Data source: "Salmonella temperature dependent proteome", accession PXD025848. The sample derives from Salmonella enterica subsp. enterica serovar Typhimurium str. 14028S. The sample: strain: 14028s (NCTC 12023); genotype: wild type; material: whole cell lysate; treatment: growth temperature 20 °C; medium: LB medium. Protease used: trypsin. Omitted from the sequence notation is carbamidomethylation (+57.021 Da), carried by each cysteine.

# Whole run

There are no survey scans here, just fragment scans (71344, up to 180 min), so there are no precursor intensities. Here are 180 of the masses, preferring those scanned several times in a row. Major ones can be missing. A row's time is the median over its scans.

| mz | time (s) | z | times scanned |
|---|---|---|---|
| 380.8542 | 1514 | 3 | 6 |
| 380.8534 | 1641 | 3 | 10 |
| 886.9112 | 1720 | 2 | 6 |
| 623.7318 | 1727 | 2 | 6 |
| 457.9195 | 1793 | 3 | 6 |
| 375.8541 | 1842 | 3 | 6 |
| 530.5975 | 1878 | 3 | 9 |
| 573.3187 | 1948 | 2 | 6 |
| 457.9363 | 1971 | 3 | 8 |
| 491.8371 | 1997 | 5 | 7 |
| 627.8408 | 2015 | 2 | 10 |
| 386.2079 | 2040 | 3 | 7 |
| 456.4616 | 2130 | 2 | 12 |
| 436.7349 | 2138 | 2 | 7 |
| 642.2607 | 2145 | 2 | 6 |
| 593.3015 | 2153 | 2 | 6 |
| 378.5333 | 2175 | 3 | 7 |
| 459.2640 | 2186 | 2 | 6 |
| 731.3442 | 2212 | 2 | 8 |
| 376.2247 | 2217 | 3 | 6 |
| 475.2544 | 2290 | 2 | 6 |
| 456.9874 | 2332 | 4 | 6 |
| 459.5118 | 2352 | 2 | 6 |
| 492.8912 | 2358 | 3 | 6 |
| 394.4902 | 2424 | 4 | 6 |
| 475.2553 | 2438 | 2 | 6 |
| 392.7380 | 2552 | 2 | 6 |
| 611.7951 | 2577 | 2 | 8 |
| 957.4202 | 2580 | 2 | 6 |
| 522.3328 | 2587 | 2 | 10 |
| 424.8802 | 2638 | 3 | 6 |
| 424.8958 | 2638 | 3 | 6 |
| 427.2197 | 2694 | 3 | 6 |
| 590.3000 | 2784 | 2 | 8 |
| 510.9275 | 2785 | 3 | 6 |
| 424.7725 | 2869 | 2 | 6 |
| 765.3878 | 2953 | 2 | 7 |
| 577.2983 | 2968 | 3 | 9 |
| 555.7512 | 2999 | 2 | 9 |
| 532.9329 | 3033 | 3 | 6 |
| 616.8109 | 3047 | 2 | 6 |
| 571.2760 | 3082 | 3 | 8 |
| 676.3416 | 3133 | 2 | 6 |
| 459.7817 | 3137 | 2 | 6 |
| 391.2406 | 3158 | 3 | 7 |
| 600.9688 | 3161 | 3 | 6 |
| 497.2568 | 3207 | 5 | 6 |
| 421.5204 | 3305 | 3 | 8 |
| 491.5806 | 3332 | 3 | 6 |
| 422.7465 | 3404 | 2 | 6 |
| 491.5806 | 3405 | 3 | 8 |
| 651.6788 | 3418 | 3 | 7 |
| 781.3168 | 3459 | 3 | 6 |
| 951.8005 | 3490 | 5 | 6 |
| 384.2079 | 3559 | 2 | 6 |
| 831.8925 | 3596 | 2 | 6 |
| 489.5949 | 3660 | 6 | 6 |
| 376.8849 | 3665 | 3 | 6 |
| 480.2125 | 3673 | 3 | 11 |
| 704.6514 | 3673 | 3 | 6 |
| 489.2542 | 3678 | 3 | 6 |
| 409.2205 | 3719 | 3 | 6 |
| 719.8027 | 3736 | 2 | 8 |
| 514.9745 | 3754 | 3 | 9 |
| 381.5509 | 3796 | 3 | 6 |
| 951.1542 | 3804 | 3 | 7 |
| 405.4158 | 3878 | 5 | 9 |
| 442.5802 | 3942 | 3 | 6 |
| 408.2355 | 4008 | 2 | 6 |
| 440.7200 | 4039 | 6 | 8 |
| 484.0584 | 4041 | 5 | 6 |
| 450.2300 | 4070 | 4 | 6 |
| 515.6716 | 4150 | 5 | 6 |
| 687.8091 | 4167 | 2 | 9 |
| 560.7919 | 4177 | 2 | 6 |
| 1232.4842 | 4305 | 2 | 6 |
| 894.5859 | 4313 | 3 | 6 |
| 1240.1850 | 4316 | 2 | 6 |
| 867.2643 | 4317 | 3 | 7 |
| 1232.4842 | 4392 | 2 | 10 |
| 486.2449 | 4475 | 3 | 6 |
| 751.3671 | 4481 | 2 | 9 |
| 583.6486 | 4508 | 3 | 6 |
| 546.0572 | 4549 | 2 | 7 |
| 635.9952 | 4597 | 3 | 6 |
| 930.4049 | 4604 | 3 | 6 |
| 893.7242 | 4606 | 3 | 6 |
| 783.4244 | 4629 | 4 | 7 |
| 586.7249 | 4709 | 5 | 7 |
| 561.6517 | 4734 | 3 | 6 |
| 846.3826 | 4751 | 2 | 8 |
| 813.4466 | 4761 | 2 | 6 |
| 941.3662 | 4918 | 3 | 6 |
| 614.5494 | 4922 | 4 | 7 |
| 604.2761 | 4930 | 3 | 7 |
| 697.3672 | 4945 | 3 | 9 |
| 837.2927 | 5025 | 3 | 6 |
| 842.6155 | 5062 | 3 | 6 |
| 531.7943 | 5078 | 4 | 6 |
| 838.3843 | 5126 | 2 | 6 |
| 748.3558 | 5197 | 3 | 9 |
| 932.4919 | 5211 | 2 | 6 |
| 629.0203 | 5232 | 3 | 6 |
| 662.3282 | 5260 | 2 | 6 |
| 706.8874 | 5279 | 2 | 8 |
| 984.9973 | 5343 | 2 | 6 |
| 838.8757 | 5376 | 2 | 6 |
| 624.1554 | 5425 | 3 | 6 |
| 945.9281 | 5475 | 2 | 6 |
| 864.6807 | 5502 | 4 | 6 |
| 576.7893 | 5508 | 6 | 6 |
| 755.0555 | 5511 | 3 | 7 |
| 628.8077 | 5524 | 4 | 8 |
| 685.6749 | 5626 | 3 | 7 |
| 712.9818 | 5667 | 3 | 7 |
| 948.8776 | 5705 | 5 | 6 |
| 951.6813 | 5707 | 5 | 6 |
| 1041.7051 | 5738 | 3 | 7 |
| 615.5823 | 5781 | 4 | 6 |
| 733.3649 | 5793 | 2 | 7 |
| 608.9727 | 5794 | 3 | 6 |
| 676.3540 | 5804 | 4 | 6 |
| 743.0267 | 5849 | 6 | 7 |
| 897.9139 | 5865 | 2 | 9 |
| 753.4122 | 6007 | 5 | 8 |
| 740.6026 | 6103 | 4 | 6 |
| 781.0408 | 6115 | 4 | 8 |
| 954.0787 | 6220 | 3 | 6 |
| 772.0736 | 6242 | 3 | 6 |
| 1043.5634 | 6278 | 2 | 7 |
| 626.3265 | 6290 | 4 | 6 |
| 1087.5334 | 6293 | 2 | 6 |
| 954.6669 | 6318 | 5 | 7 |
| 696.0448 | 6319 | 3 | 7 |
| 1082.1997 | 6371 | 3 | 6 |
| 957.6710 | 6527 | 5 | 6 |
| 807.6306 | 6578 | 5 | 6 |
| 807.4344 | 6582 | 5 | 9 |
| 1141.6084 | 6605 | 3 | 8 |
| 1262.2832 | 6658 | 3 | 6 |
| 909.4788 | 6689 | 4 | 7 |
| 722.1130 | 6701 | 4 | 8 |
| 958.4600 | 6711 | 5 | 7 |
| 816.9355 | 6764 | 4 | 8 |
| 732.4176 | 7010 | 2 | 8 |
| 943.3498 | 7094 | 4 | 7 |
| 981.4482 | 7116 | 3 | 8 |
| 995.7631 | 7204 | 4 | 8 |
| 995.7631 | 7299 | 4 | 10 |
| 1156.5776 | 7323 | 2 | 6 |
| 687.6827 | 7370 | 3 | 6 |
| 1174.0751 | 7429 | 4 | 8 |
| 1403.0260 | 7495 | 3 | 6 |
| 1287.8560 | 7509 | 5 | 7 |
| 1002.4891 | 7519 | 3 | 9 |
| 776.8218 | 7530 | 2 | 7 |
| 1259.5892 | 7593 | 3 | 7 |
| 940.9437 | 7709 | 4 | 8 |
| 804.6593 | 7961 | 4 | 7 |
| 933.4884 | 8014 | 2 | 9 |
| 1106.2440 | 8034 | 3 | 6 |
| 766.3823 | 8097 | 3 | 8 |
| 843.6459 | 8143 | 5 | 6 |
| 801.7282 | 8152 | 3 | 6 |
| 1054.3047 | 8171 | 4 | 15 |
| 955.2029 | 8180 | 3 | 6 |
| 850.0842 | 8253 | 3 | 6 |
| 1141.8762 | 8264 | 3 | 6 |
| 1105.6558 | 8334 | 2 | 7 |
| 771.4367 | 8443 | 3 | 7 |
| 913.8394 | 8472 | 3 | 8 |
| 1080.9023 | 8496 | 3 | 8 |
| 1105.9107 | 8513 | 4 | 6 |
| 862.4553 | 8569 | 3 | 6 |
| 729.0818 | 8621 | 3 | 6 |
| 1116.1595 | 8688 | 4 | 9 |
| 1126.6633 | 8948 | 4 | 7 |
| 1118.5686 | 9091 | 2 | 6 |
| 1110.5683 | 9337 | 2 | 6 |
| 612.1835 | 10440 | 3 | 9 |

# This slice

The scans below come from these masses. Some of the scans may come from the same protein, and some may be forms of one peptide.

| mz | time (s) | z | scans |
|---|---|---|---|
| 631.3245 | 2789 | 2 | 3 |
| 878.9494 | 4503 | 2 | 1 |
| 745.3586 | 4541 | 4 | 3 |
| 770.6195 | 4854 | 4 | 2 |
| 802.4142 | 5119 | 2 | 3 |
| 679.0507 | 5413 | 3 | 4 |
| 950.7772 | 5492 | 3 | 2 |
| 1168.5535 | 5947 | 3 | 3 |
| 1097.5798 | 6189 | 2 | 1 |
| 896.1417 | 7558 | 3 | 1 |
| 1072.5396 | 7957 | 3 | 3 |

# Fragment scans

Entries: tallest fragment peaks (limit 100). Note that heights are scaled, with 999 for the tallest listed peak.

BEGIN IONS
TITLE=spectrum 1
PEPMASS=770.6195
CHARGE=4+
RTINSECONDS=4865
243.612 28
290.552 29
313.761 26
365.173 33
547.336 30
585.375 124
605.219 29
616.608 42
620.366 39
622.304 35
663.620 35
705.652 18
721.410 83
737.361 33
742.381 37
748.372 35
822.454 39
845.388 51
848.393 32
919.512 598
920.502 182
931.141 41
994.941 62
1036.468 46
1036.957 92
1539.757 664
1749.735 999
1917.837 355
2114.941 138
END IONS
Proposed sequence: TKDNEWAVYTHDSSDPAATAPTTASTTLK
Match probability: 0.90
From: Flagellar hook protein FlgE (flgE, P0A1J1)
Annotation:
620.366: y6+
663.620: b18+++
721.410: y7+
822.454: y8+
845.388: b7+
919.512: y9+
994.941: b18++
1036.468: b19-H2O++
1036.957: b19-NH3++
1749.735: b15+
1917.837: b17+

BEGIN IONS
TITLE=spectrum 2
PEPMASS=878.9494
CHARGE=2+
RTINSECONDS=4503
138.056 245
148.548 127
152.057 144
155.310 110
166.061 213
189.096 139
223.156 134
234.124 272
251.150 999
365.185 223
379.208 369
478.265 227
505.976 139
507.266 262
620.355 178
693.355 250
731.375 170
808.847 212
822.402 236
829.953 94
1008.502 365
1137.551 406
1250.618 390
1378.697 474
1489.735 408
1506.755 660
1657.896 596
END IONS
Proposed sequence: LHQQLETDVSQISMK
Match probability: 0.99
From: VirG-like protein (STM14_0362, A0A0F6AXB3)
Annotation:
223.156: a2+
251.150: b2+
365.185: y3+
379.208: b3+
478.265: y4+
507.266: b4+
620.355: b5+
693.355: y6+
731.375: b6-H2O+
822.402: y14++
1008.502: y9+
1137.551: y10+
1250.618: y11+
1378.697: y12+
1489.735: y13-NH3+
1506.755: y13+

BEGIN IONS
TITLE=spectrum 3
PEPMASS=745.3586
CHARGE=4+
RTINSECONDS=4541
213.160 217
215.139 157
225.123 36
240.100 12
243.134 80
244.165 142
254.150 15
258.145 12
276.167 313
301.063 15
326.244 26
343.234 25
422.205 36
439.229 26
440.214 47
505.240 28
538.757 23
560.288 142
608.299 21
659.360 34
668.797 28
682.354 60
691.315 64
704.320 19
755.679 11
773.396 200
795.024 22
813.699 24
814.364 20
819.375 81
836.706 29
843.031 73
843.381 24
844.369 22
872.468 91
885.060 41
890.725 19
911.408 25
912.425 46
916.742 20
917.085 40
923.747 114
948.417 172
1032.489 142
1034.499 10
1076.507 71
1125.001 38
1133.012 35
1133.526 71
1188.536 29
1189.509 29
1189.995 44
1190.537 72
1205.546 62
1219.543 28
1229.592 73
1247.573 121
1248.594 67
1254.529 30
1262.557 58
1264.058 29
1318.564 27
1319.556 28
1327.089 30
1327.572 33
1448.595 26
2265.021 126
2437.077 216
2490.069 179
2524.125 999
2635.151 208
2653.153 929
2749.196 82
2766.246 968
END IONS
Proposed sequence: LVIESGDSAQSRQEAAMEKEQWNDTR
Match probability: 0.90
From: UPF0482 protein YnfB (ynfB, Q7CQJ7)
Annotation:
213.160: b2+
215.139: int. IE-CO
225.123: int. IE-H2O
243.134: int. IE
258.145: int. EK
276.167: y2+
326.244: b3+
505.240: y4+
538.757: y8++
668.797: y10++
691.315: y5+
704.320: y11++
755.679: y19+++
819.375: y6+
885.060: y23+++
948.417: y7+
1076.507: y8+
1133.012: y19++
1188.536: y9-NH3+
1190.537: y20++
1205.546: y9+
1262.557: y22++
1318.564: y10-H2O+
1319.556: y10-NH3+
1327.089: y23++
2265.021: y19+
2437.077: y21+
2524.125: y22+
2635.151: y23-H2O+
2653.153: y23+
2749.196: y24-NH3+
2766.246: y24+

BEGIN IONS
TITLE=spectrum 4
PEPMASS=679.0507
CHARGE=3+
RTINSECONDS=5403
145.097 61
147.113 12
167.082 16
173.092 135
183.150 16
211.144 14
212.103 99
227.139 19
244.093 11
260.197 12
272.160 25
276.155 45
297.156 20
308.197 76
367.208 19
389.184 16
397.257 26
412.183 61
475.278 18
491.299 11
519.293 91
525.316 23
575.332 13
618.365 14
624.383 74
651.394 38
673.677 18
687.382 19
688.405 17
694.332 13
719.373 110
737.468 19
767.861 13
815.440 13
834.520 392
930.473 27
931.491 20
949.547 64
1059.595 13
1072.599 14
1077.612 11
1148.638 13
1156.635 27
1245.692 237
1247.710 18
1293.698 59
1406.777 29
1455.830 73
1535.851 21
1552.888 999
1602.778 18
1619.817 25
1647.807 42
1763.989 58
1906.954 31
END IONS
Proposed sequence: TAVPNPPLPAQDPIVQHLK
Match probability: 0.99
From: VirG-like protein (STM14_0362, A0A0F6AXB3)
Annotation:
145.097: a2+
147.113: y1+
173.092: b2+
183.150: int. PL-CO
211.144: int. PL
212.103: int. PN
244.093: int. QD
260.197: y2+
272.160: b3+
297.156: int. PAQ
308.197: int. PPL
397.257: y3+
412.183: int. PAQD
475.278: y8++
519.293: int. PNPPL
525.316: y4+
575.332: int. PIVQH
624.383: y5+
737.468: y6+
834.520: y7+
949.547: y8+
1059.595: y9-H2O+
1077.612: y9+
1148.638: y10+
1245.692: y11+
1455.830: y13+
1535.851: y14-NH3+
1552.888: y14+
1763.989: y16+

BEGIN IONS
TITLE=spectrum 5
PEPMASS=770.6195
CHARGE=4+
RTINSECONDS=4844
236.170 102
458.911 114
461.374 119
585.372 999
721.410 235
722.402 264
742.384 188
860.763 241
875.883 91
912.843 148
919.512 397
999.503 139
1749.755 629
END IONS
Same precursor as scan 1 and at about the same time. Shared peaks include scan 1's b15+, y7+ and y9+.
Proposed sequence: TKDNEWAVYTHDSSDPAATAPTTASTTLK
Match probability: 0.60
From: Flagellar hook protein FlgE (flgE, P0A1J1), if the peptide is right
Annotation:
721.410: y7+
919.512: y9+
1749.755: b15+

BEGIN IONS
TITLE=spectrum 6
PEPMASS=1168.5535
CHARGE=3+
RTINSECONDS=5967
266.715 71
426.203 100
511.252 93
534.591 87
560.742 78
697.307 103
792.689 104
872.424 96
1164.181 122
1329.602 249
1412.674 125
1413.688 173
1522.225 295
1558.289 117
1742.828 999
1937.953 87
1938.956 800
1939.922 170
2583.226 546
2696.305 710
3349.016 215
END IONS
Proposed sequence: STTTASMQINLNSTDPVPSKTPFSVSDADSYNK
Match probability: 0.90
From: Flagellar hook protein FlgE (flgE, P0A1J1)
Annotation:
511.252: y4+
697.307: y6+
1329.602: y12+
1412.674: y26++
1742.828: y16+
1938.956: y18+
2583.226: y24+
2696.305: y25+

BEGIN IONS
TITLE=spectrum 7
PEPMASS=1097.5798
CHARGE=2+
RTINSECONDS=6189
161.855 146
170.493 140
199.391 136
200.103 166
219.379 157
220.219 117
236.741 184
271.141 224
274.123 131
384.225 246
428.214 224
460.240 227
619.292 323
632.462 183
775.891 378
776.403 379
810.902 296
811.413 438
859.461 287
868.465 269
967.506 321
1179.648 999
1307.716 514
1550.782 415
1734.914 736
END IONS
Proposed sequence: VLTPEQRQQVQQDLAQALE
Match probability: 0.90
From: VirG-like protein (STM14_0362, A0A0F6AXB3)
Annotation:
200.103: int. AQ
271.141: int. AQA
384.225: int. LAQA
428.214: int. QDLA
460.240: y4+
775.891: b13++
967.506: b17++
1179.648: b10+
1307.716: b11+
1550.782: b13+
1734.914: b15+

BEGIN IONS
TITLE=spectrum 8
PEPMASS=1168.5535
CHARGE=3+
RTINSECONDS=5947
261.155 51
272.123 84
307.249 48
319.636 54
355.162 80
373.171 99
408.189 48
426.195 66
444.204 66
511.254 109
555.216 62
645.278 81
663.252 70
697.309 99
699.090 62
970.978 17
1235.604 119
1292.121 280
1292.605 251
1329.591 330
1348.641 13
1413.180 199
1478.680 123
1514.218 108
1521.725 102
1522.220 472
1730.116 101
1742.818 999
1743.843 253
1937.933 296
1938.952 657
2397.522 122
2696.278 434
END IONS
Same precursor as scan 6 and at about the same time. Recurring here: that scan's y4+, y6+, y12+, y16+, y18+ and y25+.
Proposed sequence: STTTASMQINLNSTDPVPSKTPFSVSDADSYNK
Match probability: 0.90
From: Flagellar hook protein FlgE (flgE, P0A1J1)
Annotation:
261.155: y2+
272.123: b3-H2O+
373.171: b4-H2O+
444.204: b5-H2O+
511.254: y4+
697.309: y6+
1292.121: y24++
1329.591: y12+
1348.641: y25++
1521.725: y28++
1742.818: y16+
1743.843: b17-H2O+
1938.952: y18+
2696.278: y25+

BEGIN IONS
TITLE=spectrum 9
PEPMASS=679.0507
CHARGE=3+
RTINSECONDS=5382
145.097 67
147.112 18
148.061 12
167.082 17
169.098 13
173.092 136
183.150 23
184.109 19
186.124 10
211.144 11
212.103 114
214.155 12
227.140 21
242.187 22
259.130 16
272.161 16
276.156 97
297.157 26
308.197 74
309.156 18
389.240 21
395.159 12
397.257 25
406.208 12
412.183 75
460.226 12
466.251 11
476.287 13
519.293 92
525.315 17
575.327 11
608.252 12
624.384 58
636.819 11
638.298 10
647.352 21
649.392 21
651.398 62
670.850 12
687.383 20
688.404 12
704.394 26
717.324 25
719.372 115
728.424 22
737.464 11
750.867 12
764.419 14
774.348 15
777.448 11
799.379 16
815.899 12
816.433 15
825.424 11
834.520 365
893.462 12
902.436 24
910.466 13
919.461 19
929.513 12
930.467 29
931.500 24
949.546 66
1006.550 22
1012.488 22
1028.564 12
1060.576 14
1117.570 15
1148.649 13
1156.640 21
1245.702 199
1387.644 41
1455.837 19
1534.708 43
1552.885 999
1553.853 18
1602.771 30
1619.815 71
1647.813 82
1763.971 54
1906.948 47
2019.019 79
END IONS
The same precursor as scan 4 and at about the same time. The peaks in common include that scan's y6+, y7+, y8+, y10+, y11+, y13+, y14+ and y16+.
Proposed sequence: TAVPNPPLPAQDPIVQHLK
Match probability: 0.99
From: VirG-like protein (STM14_0362, A0A0F6AXB3)
Annotation:
145.097: a2+
147.112: y1+
169.098: int. PA
173.092: b2+
183.150: int. PL-CO
184.109: int. PN-CO
211.144: int. PL
212.103: int. PN
242.187: y2-H2O+
272.161: b3+
297.157: int. PAQ
308.197: int. PPL
309.156: int. PNP
397.257: y3+
406.208: int. PNPP
412.183: int. PAQD
476.287: int. PPLPA
519.293: int. PNPPL
525.315: y4+
575.327: int. PIVQH
624.384: y5+
728.424: y13++
737.464: y6+
834.520: y7+
949.546: y8+
1060.576: y9-NH3+
1148.649: y10+
1245.702: y11+
1455.837: y13+
1552.885: y14+
1763.971: y16+

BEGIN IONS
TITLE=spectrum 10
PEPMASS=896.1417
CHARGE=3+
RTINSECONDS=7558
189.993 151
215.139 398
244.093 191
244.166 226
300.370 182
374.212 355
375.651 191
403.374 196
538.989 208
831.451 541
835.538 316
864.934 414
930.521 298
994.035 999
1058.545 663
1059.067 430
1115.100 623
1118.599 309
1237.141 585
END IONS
Proposed sequence: LTN[Deamidated]GALEASNVDLSKELVNMIVAQR
Match probability: 0.90
From: Flagellar hook protein FlgE (flgE, P0A1J1)
Annotation:
215.139: b2+
244.093: int. N[Deamidated]GA
374.212: y3+
831.451: y7+
930.521: y8+
994.035: y18++
1115.100: y20++

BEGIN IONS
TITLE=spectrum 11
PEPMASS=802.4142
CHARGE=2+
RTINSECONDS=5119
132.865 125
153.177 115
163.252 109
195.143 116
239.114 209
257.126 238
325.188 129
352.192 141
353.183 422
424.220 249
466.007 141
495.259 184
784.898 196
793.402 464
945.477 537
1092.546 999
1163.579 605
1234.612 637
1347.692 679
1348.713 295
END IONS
Proposed sequence: QQLAAFSNIEQQAR
Match probability: 0.90
From: VirG-like protein (STM14_0362, A0A0F6AXB3)
Annotation:
239.114: b2-H2O+
257.126: b2+
352.192: b3-H2O+
353.183: b3-NH3+
424.220: b4-NH3+
495.259: b5-NH3+
793.402: prec-H2O++
945.477: y8+
1092.546: y9+
1163.579: y10+
1234.612: y11+
1347.692: y12+

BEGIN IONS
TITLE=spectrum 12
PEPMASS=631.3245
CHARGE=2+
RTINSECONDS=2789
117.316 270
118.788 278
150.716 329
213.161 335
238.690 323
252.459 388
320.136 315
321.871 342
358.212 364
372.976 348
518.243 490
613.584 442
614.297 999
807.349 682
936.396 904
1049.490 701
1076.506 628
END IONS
Compared with scan 3, the neutral mass is about 1716.77 Da lighter. Shared peaks include that scan's b2+. Moved by the same mass: scan 3's y22+ to 807.349 (y8+ here), y23+ to 936.396 (y9+ here), y24+ to 1049.490 (y10+ here).
Proposed sequence: LVIESGDSAQSR
Match probability: 0.90
From: UPF0482 protein YnfB (ynfB, Q7CQJ7)
Annotation:
213.161: b2+
807.349: y8+
936.396: y9+
1049.490: y10+

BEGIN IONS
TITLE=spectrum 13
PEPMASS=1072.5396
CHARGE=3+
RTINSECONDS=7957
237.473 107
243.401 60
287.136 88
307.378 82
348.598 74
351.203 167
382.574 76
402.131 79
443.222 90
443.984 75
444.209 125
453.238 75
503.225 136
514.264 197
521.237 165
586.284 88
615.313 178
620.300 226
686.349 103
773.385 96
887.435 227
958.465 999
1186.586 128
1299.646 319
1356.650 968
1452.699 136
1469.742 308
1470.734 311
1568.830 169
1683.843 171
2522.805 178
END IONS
Proposed sequence: SFSQAVSGLNAAATNLDVIGNNIANSATYGFK
Match probability: 0.90
From: Flagellar hook protein FlgE (flgE, P0A1J1)
Annotation:
287.136: int. SQA
351.203: y3+
444.209: y8++
503.225: b5-H2O+
514.264: y4+
521.237: b5+
615.313: y5+
620.300: b6+
686.349: y6+
773.385: y7+
887.435: y8+
958.465: y9+
1186.586: b13-H2O+
1299.646: y12+
1356.650: y13+
1452.699: y14-NH3+
1469.742: y14+
1470.734: y14+ M+1
1568.830: y15+
1683.843: y16+

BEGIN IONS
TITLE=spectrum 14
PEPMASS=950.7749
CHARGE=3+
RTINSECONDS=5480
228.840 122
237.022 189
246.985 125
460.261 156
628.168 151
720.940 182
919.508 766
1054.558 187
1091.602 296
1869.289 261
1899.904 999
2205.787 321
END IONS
Proposed sequence: DNEWAVYTHDSSDPAATAPTTASTTLK
Match probability: 0.60
From: Flagellar hook protein FlgE (flgE, P0A1J1), if the peptide is right
Annotation:
460.261: y9++
919.508: y9+
1091.602: y11+

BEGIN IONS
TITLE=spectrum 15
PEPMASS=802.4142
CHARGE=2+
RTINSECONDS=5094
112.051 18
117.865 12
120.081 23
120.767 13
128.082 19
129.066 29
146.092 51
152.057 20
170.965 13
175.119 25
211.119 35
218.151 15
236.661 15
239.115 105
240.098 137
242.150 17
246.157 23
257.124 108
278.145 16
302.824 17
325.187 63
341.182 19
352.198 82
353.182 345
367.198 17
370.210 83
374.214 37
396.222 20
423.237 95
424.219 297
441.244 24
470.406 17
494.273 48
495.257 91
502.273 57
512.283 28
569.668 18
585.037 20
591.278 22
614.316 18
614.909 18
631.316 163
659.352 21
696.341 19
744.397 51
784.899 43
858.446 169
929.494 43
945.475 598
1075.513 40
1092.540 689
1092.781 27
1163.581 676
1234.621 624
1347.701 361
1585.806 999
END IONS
The same precursor as scan 11 and at about the same time. Recurring here: scan 11's b2+, y8+, y9+, y10+, y11+ and y12+.
Proposed sequence: QQLAAFSNIEQQAR
Match probability: 0.99
From: VirG-like protein (STM14_0362, A0A0F6AXB3)
Annotation:
120.081: F immonium
175.119: y1+
239.115: b2-H2O+
240.098: b2-NH3+
242.150: int. QL
246.157: y2+
257.124: b2+
352.198: b3-H2O+
353.182: b3-NH3+
370.210: b3+
374.214: y3+
423.237: b4-H2O+
424.219: b4-NH3+
441.244: b4+
494.273: b5-H2O+
495.257: b5-NH3+
502.273: y4+
512.283: b5+
631.316: y5+
659.352: b6+
744.397: y6+
858.446: y7+
945.475: y8+
1075.513: y9-NH3+
1092.540: y9+
1163.581: y10+
1234.621: y11+
1347.701: y12+

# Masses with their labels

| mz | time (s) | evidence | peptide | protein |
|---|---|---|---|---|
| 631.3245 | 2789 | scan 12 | LVIESGDSAQSR | ynfB |
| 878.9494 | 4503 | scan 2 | LHQQLETDVSQISMK | VirG-like protein (A0A0F6AXB3) |
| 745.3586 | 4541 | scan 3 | LVIESGDSAQSRQEAAMEKEQWNDTR | ynfB |
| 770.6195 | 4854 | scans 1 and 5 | TKDNEWAVYTHDSSDPAATAPTTASTTLK | flgE |
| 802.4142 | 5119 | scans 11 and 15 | QQLAAFSNIEQQAR | VirG-like protein (A0A0F6AXB3) |
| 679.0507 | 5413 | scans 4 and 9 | TAVPNPPLPAQDPIVQHLK | VirG-like protein (A0A0F6AXB3) |
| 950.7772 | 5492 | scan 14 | DNEWAVYTHDSSDPAATAPTTASTTLK (uncertain) | flgE, if the peptide is right |
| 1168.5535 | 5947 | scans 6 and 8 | STTTASMQINLNSTDPVPSKTPFSVSDADSYNK | flgE |
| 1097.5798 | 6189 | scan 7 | VLTPEQRQQVQQDLAQALE | VirG-like protein (A0A0F6AXB3) |
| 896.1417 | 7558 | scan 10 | LTN[Deamidated]GALEASNVDLSKELVNMIVAQR | flgE |
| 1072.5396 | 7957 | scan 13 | SFSQAVSGLNAAATNLDVIGNNIANSATYGFK | flgE |

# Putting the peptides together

- Scans 1, 6, 8, 10 and 13: 4 peptides of Flagellar hook protein FlgE (flgE, P0A1J1). These scans cover residues 2-33, 148-180, 203-231 and 356-380 of its 403 residues. Scans 5 and 14 may belong here too.
- Scans 2, 4, 7, 9, 11 and 15: 4 peptides of VirG-like protein (STM14_0362, A0A0F6AXB3). These scans cover residues 24-42, 54-68, 91-104 and 117-135 of its 135 residues.
- Scans 3 and 12: 2 peptides of UPF0482 protein YnfB (ynfB, Q7CQJ7). These scans cover residues 33-58 of its 113 residues.